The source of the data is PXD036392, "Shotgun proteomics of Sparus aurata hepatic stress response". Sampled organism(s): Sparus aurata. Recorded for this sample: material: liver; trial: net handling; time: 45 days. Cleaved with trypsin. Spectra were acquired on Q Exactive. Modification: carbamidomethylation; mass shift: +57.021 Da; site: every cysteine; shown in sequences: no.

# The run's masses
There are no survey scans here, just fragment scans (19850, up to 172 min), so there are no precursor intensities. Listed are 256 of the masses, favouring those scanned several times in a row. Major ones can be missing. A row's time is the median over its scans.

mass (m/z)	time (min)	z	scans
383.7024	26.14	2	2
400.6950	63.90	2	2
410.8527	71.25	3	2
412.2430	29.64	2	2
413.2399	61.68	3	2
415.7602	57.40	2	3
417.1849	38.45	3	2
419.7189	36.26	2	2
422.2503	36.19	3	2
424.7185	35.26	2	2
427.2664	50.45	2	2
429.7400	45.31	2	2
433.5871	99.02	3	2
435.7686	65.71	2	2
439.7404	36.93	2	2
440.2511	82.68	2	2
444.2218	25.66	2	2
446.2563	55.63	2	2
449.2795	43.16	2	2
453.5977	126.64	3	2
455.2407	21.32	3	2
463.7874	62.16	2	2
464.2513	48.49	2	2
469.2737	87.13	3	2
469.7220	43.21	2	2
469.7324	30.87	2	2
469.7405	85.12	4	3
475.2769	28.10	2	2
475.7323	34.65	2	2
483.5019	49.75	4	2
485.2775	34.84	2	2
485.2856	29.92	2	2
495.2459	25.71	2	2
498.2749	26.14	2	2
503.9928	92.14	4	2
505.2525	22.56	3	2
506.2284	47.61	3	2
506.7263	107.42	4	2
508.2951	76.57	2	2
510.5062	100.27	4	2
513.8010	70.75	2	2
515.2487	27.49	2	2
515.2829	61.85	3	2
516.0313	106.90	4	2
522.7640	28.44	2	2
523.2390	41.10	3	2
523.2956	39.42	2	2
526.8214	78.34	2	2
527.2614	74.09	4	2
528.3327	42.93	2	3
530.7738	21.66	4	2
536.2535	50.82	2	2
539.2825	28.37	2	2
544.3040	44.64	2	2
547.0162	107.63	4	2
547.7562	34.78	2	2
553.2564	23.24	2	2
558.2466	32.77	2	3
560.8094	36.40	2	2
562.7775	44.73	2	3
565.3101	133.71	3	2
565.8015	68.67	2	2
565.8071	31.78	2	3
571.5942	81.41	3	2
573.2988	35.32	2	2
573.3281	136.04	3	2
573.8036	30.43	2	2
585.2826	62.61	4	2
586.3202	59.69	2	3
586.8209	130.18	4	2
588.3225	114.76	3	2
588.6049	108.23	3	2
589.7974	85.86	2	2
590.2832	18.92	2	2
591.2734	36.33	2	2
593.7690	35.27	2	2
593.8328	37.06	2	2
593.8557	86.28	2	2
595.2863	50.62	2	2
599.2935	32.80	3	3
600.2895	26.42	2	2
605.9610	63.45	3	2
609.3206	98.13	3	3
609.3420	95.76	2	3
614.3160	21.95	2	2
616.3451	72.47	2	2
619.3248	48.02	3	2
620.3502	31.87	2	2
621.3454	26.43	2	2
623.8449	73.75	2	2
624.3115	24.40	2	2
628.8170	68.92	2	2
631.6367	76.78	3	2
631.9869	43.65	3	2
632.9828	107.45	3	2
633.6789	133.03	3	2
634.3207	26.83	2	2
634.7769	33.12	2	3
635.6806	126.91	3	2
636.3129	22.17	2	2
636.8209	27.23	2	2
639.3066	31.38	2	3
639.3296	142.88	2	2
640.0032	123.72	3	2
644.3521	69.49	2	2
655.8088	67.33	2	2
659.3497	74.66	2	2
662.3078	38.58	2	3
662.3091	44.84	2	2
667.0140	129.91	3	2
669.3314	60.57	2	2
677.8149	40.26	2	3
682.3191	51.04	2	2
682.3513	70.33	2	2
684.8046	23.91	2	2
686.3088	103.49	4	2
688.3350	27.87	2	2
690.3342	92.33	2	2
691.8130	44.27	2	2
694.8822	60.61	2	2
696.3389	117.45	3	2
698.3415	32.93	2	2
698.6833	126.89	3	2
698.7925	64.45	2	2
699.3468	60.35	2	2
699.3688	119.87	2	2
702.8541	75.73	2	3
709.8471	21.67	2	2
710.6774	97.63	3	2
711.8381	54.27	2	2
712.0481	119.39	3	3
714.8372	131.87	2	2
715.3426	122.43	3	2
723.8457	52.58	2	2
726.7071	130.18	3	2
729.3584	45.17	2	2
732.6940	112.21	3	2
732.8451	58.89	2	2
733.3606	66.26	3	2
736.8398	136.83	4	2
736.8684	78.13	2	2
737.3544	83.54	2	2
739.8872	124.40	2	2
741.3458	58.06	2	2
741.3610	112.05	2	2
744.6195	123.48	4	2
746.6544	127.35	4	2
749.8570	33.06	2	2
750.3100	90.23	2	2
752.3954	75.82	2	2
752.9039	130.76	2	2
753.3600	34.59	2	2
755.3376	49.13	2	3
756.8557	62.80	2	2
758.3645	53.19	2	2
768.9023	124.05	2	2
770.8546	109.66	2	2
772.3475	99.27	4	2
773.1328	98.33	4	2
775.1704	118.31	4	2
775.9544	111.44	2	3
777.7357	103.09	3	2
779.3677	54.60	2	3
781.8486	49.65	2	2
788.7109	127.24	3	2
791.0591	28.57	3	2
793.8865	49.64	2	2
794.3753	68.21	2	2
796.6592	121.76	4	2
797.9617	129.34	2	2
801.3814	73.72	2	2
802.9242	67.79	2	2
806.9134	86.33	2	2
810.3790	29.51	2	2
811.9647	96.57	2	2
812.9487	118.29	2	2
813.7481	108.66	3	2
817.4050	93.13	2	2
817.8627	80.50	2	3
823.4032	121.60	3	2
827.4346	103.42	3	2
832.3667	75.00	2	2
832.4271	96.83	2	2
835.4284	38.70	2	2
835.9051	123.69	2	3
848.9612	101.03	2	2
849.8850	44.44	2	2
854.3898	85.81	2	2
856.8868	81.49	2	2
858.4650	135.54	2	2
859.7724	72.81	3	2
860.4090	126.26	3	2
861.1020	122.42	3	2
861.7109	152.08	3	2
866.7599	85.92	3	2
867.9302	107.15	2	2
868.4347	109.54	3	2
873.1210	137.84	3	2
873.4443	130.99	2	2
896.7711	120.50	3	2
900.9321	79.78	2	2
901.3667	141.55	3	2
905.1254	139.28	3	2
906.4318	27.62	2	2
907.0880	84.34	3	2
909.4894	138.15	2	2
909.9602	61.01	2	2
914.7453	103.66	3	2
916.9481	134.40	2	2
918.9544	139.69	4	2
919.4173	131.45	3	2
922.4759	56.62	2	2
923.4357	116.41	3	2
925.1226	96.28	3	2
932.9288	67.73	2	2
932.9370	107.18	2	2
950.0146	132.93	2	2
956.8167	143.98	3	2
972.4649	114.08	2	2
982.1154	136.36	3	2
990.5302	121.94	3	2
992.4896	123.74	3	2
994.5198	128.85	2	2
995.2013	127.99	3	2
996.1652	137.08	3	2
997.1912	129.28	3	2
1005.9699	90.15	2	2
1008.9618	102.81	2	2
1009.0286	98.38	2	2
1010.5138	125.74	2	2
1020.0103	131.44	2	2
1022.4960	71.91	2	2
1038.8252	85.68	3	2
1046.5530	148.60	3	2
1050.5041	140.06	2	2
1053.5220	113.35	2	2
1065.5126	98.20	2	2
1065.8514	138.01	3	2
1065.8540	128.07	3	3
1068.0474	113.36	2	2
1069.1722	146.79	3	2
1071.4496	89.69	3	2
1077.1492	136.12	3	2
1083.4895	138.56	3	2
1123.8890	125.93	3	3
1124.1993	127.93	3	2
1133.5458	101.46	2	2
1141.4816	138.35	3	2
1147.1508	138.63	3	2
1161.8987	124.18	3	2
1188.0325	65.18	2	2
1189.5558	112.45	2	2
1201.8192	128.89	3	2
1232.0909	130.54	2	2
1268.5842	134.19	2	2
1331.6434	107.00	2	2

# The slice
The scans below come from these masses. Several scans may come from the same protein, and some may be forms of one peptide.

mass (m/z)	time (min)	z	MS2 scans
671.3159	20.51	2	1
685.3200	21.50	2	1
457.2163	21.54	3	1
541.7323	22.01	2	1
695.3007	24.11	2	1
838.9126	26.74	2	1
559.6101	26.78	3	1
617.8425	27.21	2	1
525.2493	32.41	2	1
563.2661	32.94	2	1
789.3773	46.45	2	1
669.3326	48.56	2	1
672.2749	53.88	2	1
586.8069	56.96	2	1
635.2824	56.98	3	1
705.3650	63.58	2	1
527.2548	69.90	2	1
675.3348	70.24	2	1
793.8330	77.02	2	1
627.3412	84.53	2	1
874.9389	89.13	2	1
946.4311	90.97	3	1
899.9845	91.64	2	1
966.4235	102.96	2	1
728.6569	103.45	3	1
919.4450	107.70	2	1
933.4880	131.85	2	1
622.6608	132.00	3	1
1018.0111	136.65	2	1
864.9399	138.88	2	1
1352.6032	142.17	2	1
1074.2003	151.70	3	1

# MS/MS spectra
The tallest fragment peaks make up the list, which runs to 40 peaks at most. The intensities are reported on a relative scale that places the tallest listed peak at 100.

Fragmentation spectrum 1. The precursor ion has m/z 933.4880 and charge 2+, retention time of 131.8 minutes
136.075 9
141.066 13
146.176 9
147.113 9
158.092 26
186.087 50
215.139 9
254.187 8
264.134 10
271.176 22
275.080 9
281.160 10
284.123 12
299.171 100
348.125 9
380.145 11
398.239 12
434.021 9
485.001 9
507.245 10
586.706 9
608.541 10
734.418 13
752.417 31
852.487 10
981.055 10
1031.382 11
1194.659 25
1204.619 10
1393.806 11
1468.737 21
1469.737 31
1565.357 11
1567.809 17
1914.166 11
Peak labels: 136.075 immonium Y; 147.113 y1+; 158.092 a2+; 186.087 b2+; 271.176 a3+; 275.080 int NC; 281.160 b3-H2O+; 299.171 b3+; 380.145 int TYD; 398.239 b4+; 752.417 y6+; 1194.659 y10+; 1468.737 y12+; 1469.737 y12+ M+1; 1567.809 y13+
Proposed peptide: NALVNCTELVTYDLIK [0.90]
Protein: Dicarboxylate carrier UCP2 (UCP1, A0A671VW90)

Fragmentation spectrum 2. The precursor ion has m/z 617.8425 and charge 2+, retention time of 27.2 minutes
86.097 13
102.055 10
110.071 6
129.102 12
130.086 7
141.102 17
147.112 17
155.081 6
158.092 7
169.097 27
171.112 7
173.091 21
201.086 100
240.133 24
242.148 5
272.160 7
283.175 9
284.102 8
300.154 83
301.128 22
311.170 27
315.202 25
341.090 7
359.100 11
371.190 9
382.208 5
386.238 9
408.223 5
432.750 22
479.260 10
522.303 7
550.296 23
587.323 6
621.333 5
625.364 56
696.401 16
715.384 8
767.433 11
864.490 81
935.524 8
Peak labels: 102.055 immonium E; 129.102 y1-H2O+; 130.086 y1-NH3+; 141.102 int AP-CO; 147.112 y1+; 169.097 int AP; 171.112 int VA; 173.091 a2+; 201.086 b2+; 240.133 int APA; 272.160 a3+; 300.154 b3+; 311.170 int APAA; 315.202 y3+; 371.190 b4+; 386.238 y4+; 408.223 int PAAPA; 432.750 y10++; 479.260 int PAAPAA; 625.364 y7+; 696.401 y8+; 767.433 y9+; 864.490 y10+; 935.524 y11+
Proposed peptide: AEVAPAAPAAAPAK [0.99]
Protein: a variant or close relative of Histone H1 (A0A671WRX3)

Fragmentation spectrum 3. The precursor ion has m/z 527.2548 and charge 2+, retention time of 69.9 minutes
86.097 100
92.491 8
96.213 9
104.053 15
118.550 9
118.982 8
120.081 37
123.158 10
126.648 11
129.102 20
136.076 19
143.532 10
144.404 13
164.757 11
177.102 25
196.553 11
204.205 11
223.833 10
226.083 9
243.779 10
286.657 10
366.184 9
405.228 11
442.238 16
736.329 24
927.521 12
Peak labels: 86.097 immonium L/I; 104.053 immonium M; 120.081 immonium F; 177.102 a2+; 405.228 y3+; 736.329 y6+
Proposed peptide: GFISEDMVR [0.90]
Protein: NADH-cytochrome b5 reductase (CYB5R3, A0A671XFI9)

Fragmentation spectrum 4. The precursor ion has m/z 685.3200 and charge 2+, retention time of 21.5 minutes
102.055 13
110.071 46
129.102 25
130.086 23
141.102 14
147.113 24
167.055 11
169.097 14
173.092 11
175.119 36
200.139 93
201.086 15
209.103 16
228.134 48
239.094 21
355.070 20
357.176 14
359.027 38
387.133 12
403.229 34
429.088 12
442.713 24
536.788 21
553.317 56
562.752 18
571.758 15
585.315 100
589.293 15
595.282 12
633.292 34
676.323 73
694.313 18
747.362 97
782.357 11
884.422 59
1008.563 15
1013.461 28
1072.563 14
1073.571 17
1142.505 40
Peak labels: 102.055 immonium E; 110.071 immonium H; 175.119 y1+; 200.139 a2+; 209.103 int HA; 228.134 b2+; 357.176 b3+; 403.229 y3+; 442.713 y8++; 562.752 y10-H2O++; 571.758 y10++; 589.293 y5+; 676.323 y6+; 694.313 b6+; 747.362 y7+; 884.422 y8+; 1013.461 y9+; 1142.505 y10+
Proposed peptide: NIEEHASADVER [0.99]
Protein: small monomeric GTPase (RAB8A, A0A671VIY7)

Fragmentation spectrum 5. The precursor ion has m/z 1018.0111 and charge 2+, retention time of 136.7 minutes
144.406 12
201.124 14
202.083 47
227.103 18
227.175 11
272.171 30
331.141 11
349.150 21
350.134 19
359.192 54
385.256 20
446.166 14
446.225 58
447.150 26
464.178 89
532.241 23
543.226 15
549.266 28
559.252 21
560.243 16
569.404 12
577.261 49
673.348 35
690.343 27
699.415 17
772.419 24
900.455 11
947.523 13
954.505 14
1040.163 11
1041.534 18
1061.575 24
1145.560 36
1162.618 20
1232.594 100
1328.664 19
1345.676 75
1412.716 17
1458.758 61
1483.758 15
Peak labels: 201.124 int IS; 202.083 b2+; 227.175 int II; 331.141 b3-H2O+; 349.150 b3+; 350.134 int SFD; 359.192 y3+; 446.166 b4-H2O+; 446.225 y4+; 447.150 b4-NH3+; 464.178 b4+; 549.266 a5+; 559.252 b5-H2O+; 577.261 b5+; 673.348 y6+; 690.343 b6+; 772.419 y7+; 1145.560 y10+; 1232.594 y11+; 1345.676 y12+; 1458.758 y13+
Proposed peptide: NSFDIIISNCVVNLSPDK [0.99]
Protein: Arsenite methyltransferase (AS3MT, A0A671TYC6)

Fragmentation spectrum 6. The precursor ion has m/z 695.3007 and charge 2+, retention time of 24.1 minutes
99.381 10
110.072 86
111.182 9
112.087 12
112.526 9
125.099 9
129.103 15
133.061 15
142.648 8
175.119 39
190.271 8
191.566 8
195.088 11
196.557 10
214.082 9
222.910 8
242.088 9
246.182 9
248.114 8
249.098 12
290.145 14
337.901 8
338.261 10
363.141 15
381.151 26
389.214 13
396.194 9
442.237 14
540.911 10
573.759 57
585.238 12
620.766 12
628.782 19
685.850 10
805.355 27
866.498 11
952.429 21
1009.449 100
Peak labels: 110.072 immonium H; 112.087 immonium R-NH3; 175.119 y1+; 195.088 int HG; 290.145 y2+; 363.141 b3-H2O+; 381.151 b3+; 389.214 y3+; 573.759 y9++; 585.238 b5+; 628.782 y10-H2O++; 805.355 y6+; 952.429 y7+; 1009.449 y8+
Proposed peptide: DQHGFCQQVDR [0.99]
Protein: long-chain-fatty-acid--CoA ligase (SLC27A6, A0A671W167)

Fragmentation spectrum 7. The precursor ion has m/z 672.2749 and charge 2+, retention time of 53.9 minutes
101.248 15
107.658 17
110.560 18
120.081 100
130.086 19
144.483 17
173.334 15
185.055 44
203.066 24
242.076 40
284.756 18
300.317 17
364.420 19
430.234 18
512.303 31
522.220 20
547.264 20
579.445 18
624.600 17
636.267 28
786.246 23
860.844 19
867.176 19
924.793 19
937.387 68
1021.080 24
Peak labels: 120.081 immonium F; 130.086 y1-NH3+; 185.055 b2-H2O+; 203.066 b2+; 242.076 b3-H2O+; 522.220 y4+; 636.267 y5+; 937.387 y8+
Proposed peptide: DSGFSDVNMEDK [0.90]
Protein: Zgc:194242 (zgc:194242, A0A671U2V1)

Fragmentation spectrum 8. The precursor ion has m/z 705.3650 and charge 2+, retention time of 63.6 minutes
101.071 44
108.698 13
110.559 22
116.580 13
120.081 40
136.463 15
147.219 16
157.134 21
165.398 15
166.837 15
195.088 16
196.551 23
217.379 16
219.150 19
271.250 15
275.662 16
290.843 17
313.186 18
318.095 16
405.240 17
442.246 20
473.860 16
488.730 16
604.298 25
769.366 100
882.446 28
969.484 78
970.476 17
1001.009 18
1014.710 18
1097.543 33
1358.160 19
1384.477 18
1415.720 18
Peak labels: 101.071 immonium Q; 157.134 a2+; 313.186 b3+; 604.298 y10-H2O++; 769.366 y6+; 882.446 y7+; 969.484 y8+; 1097.543 y9+
Proposed peptide: LAQQSICASLYR [0.90]
Protein: 3'(2'),5'-bisphosphate nucleotidase 1 (BPNT1, A0A671XM87)

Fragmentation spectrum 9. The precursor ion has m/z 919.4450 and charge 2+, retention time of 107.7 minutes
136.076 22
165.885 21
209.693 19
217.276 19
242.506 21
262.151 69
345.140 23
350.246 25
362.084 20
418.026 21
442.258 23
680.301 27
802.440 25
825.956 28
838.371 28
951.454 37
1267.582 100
Peak labels: 262.151 y2+; 345.140 int TEN; 680.301 y6+; 838.371 y8+; 951.454 y9+; 1267.582 y12+
Proposed peptide: ITENIGCVLTGMTADSR [0.90]
Protein: a variant or close relative of Proteasome subunit alpha type (LOC115573545, A0A671VIW7)

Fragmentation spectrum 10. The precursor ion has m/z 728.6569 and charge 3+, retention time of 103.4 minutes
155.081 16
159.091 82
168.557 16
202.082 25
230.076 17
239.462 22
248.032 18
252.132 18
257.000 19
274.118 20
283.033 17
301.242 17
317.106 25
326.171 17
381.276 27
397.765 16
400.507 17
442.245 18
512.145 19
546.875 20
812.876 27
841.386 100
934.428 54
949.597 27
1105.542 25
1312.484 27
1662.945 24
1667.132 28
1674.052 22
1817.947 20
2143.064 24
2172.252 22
Peak labels: 159.091 immonium W; 202.082 b3+; 230.076 int GGD; 317.106 b4+; 812.876 y12++; 841.386 y13++; 934.428 y14++
Proposed peptide: SGGDWGEEIRECNFPFQR [0.60]
Protein: Galectin (lgals2b, A0A671U9X9), if the peptide is right

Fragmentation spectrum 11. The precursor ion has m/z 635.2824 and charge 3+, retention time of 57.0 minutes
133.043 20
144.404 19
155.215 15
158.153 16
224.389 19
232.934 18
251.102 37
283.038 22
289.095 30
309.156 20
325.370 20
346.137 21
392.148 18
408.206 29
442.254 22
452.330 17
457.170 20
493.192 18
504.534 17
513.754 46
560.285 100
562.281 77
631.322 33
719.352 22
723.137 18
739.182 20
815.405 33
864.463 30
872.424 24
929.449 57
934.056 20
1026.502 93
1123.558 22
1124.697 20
Peak labels: 133.043 immonium C(cam); 289.095 int CQ; 309.156 int PPGG; 392.148 b3+; 408.206 y8++; 493.192 b4+; 513.754 y11++; 560.285 y5+; 562.281 y12++; 631.322 y6+; 815.405 y8+; 872.424 y9+; 929.449 y10+; 1026.502 y11+; 1123.558 y12+
Proposed peptide: EDFTCQPPGGPSAPCGVK [0.99]
Protein: Arsenite methyltransferase (AS3MT, A0A671TYC6)

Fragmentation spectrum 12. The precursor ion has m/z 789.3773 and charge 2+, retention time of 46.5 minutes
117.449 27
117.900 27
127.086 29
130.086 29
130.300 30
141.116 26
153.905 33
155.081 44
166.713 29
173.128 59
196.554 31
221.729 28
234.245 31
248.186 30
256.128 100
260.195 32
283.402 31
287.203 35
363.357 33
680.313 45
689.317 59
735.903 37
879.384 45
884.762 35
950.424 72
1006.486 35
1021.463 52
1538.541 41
Peak labels: 130.086 y1-NH3+; 173.128 a2+; 256.128 int PGT; 260.195 y2+; 680.313 y13-H2O++; 689.317 y13++; 879.384 y7+; 950.424 y8+; 1021.463 y9+
Proposed peptide: SLPGTTAAECESNLK [0.90]
Protein: Eukaryotic translation initiation factor 4E family member 3 (EIF4E3, A0A671XNK0)

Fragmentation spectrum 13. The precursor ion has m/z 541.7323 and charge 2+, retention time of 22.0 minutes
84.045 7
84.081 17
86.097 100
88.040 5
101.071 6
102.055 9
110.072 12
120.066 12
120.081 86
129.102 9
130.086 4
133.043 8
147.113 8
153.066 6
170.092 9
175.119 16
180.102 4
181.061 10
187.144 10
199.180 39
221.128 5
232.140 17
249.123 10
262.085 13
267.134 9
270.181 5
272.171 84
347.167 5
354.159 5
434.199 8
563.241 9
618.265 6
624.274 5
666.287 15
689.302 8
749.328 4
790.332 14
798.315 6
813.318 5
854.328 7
Peak labels: 102.055 y1-H2O+; 110.072 immonium H; 120.066 y1+; 120.081 immonium F; 129.102 a2+; 133.043 immonium C(cam); 249.123 y2-H2O+; 267.134 y2+; 798.315 b8-H2O+
Proposed peptide: VGHSSSCTFT [0.60]
Protein: NADH-cytochrome b5 reductase (CYB5R3, A0A671XFI9), if the peptide is right

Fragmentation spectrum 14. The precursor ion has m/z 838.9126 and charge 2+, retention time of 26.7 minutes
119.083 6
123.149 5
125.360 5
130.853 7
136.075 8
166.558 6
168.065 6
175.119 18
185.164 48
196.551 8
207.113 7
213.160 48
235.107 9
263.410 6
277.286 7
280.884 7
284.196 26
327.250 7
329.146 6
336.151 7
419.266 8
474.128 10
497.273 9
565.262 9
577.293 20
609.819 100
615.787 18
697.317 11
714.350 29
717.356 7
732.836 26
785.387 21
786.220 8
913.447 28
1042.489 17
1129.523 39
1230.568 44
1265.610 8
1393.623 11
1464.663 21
Peak labels: 136.075 immonium Y; 175.119 y1+; 185.164 a2+; 207.113 int AY-CO; 213.160 b2+; 235.107 int AY; 284.196 b3+; 329.146 int EQA; 565.262 y10++; 577.293 y5+; 615.787 y11++; 697.317 y12++; 714.350 y6+; 732.836 y13++; 785.387 y7+; 913.447 y8+; 1042.489 y9+; 1129.523 y10+; 1230.568 y11+; 1393.623 y12+; 1464.663 y13+
Proposed peptide: LVAYTSEQAHSSVER [0.99]
Protein: Aromatic-L-amino-acid decarboxylase (DDC, A0A671XEJ5)

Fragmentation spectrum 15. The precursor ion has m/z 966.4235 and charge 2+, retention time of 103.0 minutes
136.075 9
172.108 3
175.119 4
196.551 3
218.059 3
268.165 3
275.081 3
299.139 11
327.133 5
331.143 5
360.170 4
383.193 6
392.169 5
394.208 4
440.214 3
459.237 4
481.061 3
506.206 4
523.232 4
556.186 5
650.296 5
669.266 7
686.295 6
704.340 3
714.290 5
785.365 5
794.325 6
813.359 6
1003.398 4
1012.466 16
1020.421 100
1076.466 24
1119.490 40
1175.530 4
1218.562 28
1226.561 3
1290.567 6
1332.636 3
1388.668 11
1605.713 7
Peak labels: 136.075 immonium Y; 175.119 y1+; 218.059 int GC; 275.081 int GCG; 299.139 a2+; 327.133 b2+; 331.143 int CGL; 392.169 y3+; 686.295 a6+; 714.290 b6+; 785.365 a7+; 794.325 y6+; 813.359 b7+; 1003.398 y8-NH3+; 1020.421 y8+; 1119.490 y9+; 1218.562 y10+; 1388.668 y12+; 1605.713 y14+
Proposed peptide: YYGCGLVVPECLEGCR [0.99]
Protein: Arsenite methyltransferase (AS3MT, A0A671TYC6)

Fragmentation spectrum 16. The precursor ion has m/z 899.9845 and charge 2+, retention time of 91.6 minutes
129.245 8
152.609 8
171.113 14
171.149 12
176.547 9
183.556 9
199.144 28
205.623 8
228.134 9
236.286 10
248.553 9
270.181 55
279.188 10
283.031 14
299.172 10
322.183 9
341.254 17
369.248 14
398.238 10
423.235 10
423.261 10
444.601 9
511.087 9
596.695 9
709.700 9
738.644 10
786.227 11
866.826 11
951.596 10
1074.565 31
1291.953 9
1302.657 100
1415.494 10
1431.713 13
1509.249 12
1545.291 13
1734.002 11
Peak labels: 171.113 int VA; 171.149 a2+; 199.144 b2+; 228.134 int VQ; 270.181 b3+; 299.172 int AVQ; 322.183 y2+; 341.254 a4+; 369.248 b4+; 398.238 int VAVQ; 423.235 y3+; 1074.565 y9+; 1302.657 y11+
Proposed peptide: VVAVQPMPQNVNVTFR [0.90]
Protein: Starch-binding domain-containing protein 1 (stbd1, A0A671W389)

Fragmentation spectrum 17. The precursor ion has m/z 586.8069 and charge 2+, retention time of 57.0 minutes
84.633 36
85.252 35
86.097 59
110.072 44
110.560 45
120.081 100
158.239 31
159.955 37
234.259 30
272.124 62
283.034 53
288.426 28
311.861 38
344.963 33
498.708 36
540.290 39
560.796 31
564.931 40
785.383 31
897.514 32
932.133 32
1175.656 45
Peak labels: 86.097 immonium L/I; 110.072 immonium H; 120.081 immonium F; 272.124 b3+; 540.290 y4+
Proposed peptide: [Acetyl]-ASAFLTHQQK [0.60]
Protein: NADH dehydrogenase [ubiquinone] 1 beta subcomplex subunit 9 (NDUFB9, A0A0F6MX47), if the peptide is right

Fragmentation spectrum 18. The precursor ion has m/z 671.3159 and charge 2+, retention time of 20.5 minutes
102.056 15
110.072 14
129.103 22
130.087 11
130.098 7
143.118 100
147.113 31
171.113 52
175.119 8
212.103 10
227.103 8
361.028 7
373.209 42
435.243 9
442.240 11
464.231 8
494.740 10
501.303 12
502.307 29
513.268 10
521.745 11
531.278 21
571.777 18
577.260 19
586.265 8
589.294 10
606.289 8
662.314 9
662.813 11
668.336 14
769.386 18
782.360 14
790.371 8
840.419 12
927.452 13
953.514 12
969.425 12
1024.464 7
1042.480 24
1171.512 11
Peak labels: 102.056 immonium E; 110.072 immonium H; 129.103 y1-H2O+; 130.087 y1-NH3+; 143.118 a2+; 147.113 y1+; 171.113 b2+; 227.103 int PE; 373.209 y3+; 464.231 y9++; 513.268 y5-H2O+; 521.745 y10++; 531.278 y5+; 577.260 y11-H2O++; 586.265 y11++; 662.314 precursor-H2O++; 662.813 precursor-NH3++; 668.336 y6+; 769.386 y7+; 840.419 y8+; 927.452 y9+; 969.425 b10+; 1024.464 y10-H2O+; 1042.480 y10+; 1171.512 y11+
Proposed peptide: GLEDSATHGTPEK [0.99]
Protein: Death associated protein 1b (DAPL1, A0A671YTY3)

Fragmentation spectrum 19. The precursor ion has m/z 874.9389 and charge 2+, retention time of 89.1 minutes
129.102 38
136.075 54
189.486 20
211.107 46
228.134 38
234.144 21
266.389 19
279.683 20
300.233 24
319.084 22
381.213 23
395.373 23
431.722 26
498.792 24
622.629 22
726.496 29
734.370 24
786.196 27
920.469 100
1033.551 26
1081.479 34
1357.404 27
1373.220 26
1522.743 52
Peak labels: 129.102 y1-H2O+; 211.107 b2-NH3+; 228.134 b2+; 234.144 y2+; 381.213 y3+; 920.469 y8+; 1033.551 y9+
Proposed peptide: VQASNSELPEAEIFSK [0.90]
Protein: Aromatic-L-amino-acid decarboxylase (DDC, A0A671XEJ5)

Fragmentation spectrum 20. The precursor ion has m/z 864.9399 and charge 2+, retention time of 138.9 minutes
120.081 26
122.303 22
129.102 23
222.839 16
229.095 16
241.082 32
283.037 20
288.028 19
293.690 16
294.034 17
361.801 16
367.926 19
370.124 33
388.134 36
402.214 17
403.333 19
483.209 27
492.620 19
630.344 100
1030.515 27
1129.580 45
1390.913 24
Peak labels: 129.102 y1-H2O+; 241.082 b2-H2O+; 370.124 b3-H2O+; 388.134 b3+; 483.209 b4-H2O+; 630.344 y6+; 1030.515 y9+; 1129.580 y10+
Proposed peptide: EEELVVWVDPLDGTK [0.90]
Protein: 3'(2'),5'-bisphosphate nucleotidase 1 (BPNT1, A0A671XM87)

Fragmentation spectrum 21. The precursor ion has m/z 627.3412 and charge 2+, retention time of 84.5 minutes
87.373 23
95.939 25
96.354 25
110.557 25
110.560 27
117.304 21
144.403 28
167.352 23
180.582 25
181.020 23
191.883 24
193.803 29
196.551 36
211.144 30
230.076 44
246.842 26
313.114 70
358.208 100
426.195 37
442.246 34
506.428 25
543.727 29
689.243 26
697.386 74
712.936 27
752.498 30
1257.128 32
Peak labels: 230.076 b2+; 313.114 b3-H2O+; 358.208 y3+; 426.195 b4-H2O+; 697.386 y6+
Proposed peptide: DNTLLPLEPNK [0.90]
Protein: Junctional adhesion molecule A (f11r.1, A0A671YGY1)

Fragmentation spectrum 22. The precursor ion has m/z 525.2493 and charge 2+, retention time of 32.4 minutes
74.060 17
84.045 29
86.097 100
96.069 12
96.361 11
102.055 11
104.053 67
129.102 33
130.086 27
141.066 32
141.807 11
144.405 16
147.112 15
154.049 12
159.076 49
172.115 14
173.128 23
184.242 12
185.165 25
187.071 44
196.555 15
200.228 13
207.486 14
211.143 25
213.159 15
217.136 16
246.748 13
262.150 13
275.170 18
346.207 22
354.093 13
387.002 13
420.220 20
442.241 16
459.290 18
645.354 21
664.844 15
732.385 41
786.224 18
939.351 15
Peak labels: 84.045 immonium E-H2O; 86.097 immonium L/I; 102.055 immonium E; 104.053 immonium M; 129.102 y1-H2O+; 130.086 y1-NH3+; 147.112 y1+; 159.076 a2+; 187.071 b2+; 275.170 y3+; 346.207 y4+; 459.290 y5+; 645.354 y7+; 732.385 y8+
Proposed peptide: GEMSADLAGAK [0.99]
Protein: asparaginase (ASPG, A0A671UXT4)

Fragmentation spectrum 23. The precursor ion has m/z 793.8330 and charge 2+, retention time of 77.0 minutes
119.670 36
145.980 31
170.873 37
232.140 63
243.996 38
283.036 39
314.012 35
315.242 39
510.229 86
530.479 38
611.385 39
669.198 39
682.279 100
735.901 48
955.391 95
Peak labels: 232.140 y2+; 510.229 y4+; 682.279 y6+; 955.391 y8+
Proposed peptide: EMGSNLCLGDYDGR [0.90]
Protein: asparaginase (ASPG, A0A671UXT4)

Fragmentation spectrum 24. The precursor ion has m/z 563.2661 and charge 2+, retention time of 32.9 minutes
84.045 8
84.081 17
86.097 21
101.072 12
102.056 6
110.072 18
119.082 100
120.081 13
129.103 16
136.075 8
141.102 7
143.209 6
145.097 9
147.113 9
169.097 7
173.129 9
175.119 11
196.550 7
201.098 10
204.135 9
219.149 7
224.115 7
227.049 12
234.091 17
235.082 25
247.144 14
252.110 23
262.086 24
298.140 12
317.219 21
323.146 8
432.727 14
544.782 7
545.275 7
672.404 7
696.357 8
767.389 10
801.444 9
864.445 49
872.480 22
Peak labels: 84.045 immonium E-H2O; 84.081 immonium K-NH3; 86.097 immonium L/I; 102.056 immonium E; 129.103 y1-H2O+; 136.075 immonium Y; 147.113 y1+; 234.091 a2+; 262.086 b2+; 298.140 int PAE; 317.219 y3+; 432.727 y8++; 696.357 y6+; 767.389 y7+; 864.445 y8+
Proposed peptide: TCPAEYSGLK [0.99]
Protein: 3'(2'),5'-bisphosphate nucleotidase 1 (BPNT1, A0A671XM87)
Probably co-isolated: NHAEELAALR [z=2] - 175.119 y1+; 252.110 b2+; 323.146 b3+; 672.404 y6+; 801.444 y7+; 872.480 y8+

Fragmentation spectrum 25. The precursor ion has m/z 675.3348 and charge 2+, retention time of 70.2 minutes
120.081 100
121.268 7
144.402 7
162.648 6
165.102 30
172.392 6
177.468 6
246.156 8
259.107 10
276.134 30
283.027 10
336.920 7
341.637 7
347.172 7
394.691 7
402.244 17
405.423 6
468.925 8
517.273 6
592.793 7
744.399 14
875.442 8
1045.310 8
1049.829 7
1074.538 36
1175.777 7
Peak labels: 120.081 immonium F; 246.156 y2+; 259.107 b2-NH3+; 276.134 b2+; 347.172 b3+; 402.244 y4+; 517.273 y5+; 592.793 y11-H2O++; 744.399 y7+; 875.442 y8+; 1074.538 y10+
Proposed peptide: FQAQMNLDGVAR [0.99]
Protein: Dicarboxylate carrier UCP2 (UCP1, A0A671VW90)

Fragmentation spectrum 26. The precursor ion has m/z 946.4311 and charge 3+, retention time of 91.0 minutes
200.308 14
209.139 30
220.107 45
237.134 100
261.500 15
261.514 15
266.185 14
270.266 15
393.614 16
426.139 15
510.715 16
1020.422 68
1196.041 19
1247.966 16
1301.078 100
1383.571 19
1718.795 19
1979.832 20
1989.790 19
Peak labels: 209.139 a2+; 237.134 b2+; 510.715 y8++; 1020.422 y8+; 1301.078 y22++; 1718.795 b15+
Proposed peptide: VHPDVSDRYYGCGLVVPECLEGCR [0.60]
Protein: Arsenite methyltransferase (AS3MT, A0A671TYC6), if the peptide is right

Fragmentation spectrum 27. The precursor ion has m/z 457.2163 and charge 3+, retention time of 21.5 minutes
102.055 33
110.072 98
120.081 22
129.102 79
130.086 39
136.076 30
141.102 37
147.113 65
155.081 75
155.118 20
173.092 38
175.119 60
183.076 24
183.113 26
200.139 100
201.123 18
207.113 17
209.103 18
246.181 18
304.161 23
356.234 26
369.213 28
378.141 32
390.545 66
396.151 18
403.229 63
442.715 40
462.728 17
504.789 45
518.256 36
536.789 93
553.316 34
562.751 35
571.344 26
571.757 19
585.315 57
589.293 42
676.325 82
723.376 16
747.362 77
The same neutral mass as scan 4, at another charge and at about the same time. The peaks in common include scan 4's y1+, y3+, y5+, y6+, y7+, y8++ and y10++.
Peak labels: 102.055 immonium E; 110.072 immonium H; 175.119 y1+; 200.139 a2+; 304.161 y2+; 378.141 int EEH-H2O; 396.151 int EEH; 403.229 y3+; 442.715 y8++; 518.256 y4+; 562.751 y10-H2O++; 571.757 y10++; 589.293 y5+; 676.325 y6+; 747.362 y7+
Proposed peptide: NIEEHASADVER [0.99]
Protein: small monomeric GTPase (RAB8A, A0A671VIY7)

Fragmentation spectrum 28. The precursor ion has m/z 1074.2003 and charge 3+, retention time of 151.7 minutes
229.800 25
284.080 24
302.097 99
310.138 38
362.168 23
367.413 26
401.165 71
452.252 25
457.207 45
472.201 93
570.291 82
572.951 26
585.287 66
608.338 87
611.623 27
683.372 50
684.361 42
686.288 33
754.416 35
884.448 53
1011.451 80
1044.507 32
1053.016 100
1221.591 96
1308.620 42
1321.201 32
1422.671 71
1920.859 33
Peak labels: 302.097 b3+; 310.138 int PPD; 362.168 int DVF; 401.165 b4+; 457.207 int PPDF; 472.201 b5+; 570.291 int PPDFI; 585.287 b6+; 608.338 y5+; 683.372 int PPDFIL; 684.361 b7+; 1011.451 y9+; 1044.507 y19-NH3++; 1053.016 y19++; 1221.591 y11+; 1308.620 y12+; 1422.671 y13+
Proposed peptide: DDAVALVDVFAPPDFILNSPIGCADGQLYK [0.90]
Protein: Acyl-coenzyme A oxidase (ACOX3, A0A671WKM5)

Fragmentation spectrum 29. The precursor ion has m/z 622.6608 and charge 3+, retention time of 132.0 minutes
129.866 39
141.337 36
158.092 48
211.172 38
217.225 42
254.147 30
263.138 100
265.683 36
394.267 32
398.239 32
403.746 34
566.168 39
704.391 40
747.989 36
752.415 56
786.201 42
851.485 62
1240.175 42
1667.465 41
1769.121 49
Peak labels: 158.092 a2+; 398.239 b4+; 752.415 y6+; 851.485 y7+
Proposed peptide: NALVNCTELVTYDLIK [0.60]
Protein: Dicarboxylate carrier UCP2 (UCP1, A0A671VW90), if the peptide is right

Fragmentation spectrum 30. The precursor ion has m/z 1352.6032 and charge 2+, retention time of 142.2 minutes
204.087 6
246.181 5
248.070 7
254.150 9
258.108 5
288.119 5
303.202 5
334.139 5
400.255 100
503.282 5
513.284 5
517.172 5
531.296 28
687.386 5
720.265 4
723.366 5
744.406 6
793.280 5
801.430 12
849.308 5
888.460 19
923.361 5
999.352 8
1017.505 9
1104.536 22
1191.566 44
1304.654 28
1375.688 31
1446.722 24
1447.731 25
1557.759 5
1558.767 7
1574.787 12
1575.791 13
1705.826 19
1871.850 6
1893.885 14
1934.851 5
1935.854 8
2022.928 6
Peak labels: 246.181 y2+; 248.070 b2+; 254.150 int PGV; 288.119 int TEG; 303.202 y3+; 334.139 int EGF; 400.255 y4+; 517.172 b5-H2O+; 531.296 y5+; 687.386 y7+; 744.406 y8+; 793.280 b7-H2O+; 801.430 y9+; 888.460 y10+; 999.352 b9+; 1017.505 y11+; 1104.536 y12+; 1191.566 y13+; 1304.654 y14+; 1375.688 y15+; 1446.722 y16+; 1447.731 y16+ M+1; 1557.759 y17-NH3+; 1558.767 y17-NH3+ M+1; 1574.787 y17+; 1575.791 y17+ M+1; 1705.826 y18+; 1893.885 y20+; 2022.928 y21+
Proposed peptide: SCTEGFEGMMQAALSSESGGGVMPGVK [0.90]
Protein: Neutral cholesterol ester hydrolase 1 (nceh1a, A0A671WPV2)

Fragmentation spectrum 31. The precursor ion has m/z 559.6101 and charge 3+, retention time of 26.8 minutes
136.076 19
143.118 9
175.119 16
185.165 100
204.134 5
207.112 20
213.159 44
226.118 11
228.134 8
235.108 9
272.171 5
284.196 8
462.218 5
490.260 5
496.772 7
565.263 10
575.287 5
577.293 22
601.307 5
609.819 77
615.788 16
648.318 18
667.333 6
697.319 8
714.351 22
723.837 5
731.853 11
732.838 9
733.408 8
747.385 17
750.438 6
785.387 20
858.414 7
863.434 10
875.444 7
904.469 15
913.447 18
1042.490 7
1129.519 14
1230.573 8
The same neutral mass as scan 14, at another charge and at about the same time. Recurring here: scan 14's y8+, y9+, y10+, y10++, y11+, y11++, y12++ and y13++.
Peak labels: 136.076 immonium Y; 175.119 y1+; 185.165 a2+; 207.112 int AY-CO; 213.159 b2+; 235.108 int AY; 284.196 b3+; 490.260 y4+; 565.263 y10++; 577.293 y5+; 615.788 y11++; 697.319 y12++; 714.351 y6+; 723.837 y13-H2O++; 732.838 y13++; 785.387 y7+; 913.447 y8+; 1042.490 y9+; 1129.519 y10+; 1230.573 y11+
Proposed peptide: LVAYTSEQAHSSVER [0.99]
Protein: Aromatic-L-amino-acid decarboxylase (DDC, A0A671XEJ5)

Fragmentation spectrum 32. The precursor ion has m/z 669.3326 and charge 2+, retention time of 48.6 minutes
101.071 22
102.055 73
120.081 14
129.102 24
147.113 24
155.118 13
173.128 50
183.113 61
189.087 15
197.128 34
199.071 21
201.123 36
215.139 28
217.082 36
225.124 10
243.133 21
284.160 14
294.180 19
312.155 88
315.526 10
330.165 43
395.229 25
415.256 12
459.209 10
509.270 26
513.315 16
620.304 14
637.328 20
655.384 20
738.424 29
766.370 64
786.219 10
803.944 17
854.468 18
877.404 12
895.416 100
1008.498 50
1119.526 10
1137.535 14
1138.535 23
Peak labels: 101.071 immonium Q; 102.055 immonium E; 120.081 immonium F; 129.102 y1-H2O+; 147.113 y1+; 173.128 a2+; 183.113 b2-H2O+; 189.087 int SE-CO; 199.071 int SE-H2O; 201.123 b2+; 215.139 int EI-CO; 217.082 int SE; 225.124 int EI-H2O; 243.133 int EI; 294.180 y2+; 312.155 b3-H2O+; 330.165 b3+; 395.229 y3+; 459.209 int SEIE; 509.270 y4+; 620.304 y5-NH3+; 637.328 y5+; 766.370 y6+; 877.404 y7-H2O+; 895.416 y7+; 1008.498 y8+; 1119.526 y9-H2O+; 1137.535 y9+
Proposed peptide: LSEIEEQNTFK [0.99]
Protein: Cytochrome b5 (CYB5A, A0A671WSG7)

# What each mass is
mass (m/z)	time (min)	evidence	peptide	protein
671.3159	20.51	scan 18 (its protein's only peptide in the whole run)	GLEDSATHGTPEK	DAPL1 (rests on one peptide)
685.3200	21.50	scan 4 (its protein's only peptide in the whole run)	NIEEHASADVER	RAB8A (rests on one peptide)
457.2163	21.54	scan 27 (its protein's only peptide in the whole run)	NIEEHASADVER	RAB8A (rests on one peptide)
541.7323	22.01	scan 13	VGHSSSCTFT (uncertain)	CYB5R3, if the peptide is right
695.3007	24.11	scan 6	DQHGFCQQVDR	SLC27A6
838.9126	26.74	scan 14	LVAYTSEQAHSSVER	DDC
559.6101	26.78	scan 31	LVAYTSEQAHSSVER	DDC
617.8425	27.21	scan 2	AEVAPAAPAAAPAK	a variant or close relative of Histone H1 (A0A671WRX3)
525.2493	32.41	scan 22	GEMSADLAGAK	ASPG
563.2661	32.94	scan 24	TCPAEYSGLK	BPNT1
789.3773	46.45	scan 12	SLPGTTAAECESNLK	EIF4E3
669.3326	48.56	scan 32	LSEIEEQNTFK	CYB5A
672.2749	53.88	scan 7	DSGFSDVNMEDK	Zgc:194242 (A0A671U2V1)
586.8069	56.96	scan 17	[Acetyl]-ASAFLTHQQK (uncertain)	NDUFB9, if the peptide is right
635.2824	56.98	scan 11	EDFTCQPPGGPSAPCGVK	AS3MT
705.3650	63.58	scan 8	LAQQSICASLYR	BPNT1
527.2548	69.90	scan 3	GFISEDMVR	CYB5R3
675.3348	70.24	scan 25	FQAQMNLDGVAR	UCP1
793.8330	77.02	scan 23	EMGSNLCLGDYDGR	ASPG
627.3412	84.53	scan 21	DNTLLPLEPNK	f11r.1
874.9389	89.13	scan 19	VQASNSELPEAEIFSK	DDC
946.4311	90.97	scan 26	VHPDVSDRYYGCGLVVPECLEGCR (uncertain)	AS3MT, if the peptide is right
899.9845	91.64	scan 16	VVAVQPMPQNVNVTFR	stbd1
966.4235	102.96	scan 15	YYGCGLVVPECLEGCR	AS3MT
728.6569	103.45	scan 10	SGGDWGEEIRECNFPFQR (uncertain)	lgals2b, if the peptide is right
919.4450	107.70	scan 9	ITENIGCVLTGMTADSR	a variant or close relative of Proteasome subunit alpha type (A0A671VIW7)
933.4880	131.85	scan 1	NALVNCTELVTYDLIK	UCP1
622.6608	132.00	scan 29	NALVNCTELVTYDLIK (uncertain)	UCP1, if the peptide is right
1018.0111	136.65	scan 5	NSFDIIISNCVVNLSPDK	AS3MT
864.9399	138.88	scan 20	EEELVVWVDPLDGTK	BPNT1
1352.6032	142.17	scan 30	SCTEGFEGMMQAALSSESGGGVMPGVK	nceh1a
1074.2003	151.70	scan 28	DDAVALVDVFAPPDFILNSPIGCADGQLYK	ACOX3

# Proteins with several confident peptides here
- Scans 1 and 25: 2 peptides of Dicarboxylate carrier UCP2 (UCP1, A0A671VW90). These scans cover residues 140-151 and 183-198 of its 306 residues. Scan 29 may belong here too.
- Scans 5, 11 and 15: 3 peptides of Arsenite methyltransferase (AS3MT, A0A671TYC6). These scans cover residues 66-81, 155-172 and 322-339 of its 376 residues. Scan 26 may belong here too.
- Scans 8, 20 and 24: 3 peptides of 3'(2'),5'-bisphosphate nucleotidase 1 (BPNT1, A0A671XM87). These scans cover residues 53-64 and 99-123 of its 337 residues.
- Scans 14, 19 and 31: 2 peptides of Aromatic-L-amino-acid decarboxylase (DDC, A0A671XEJ5). These scans cover residues 167-197 of its 480 residues.
- Scans 22 and 23: 2 peptides of asparaginase (ASPG, A0A671UXT4). These scans cover residues 430-440 and 493-506 of its 663 residues.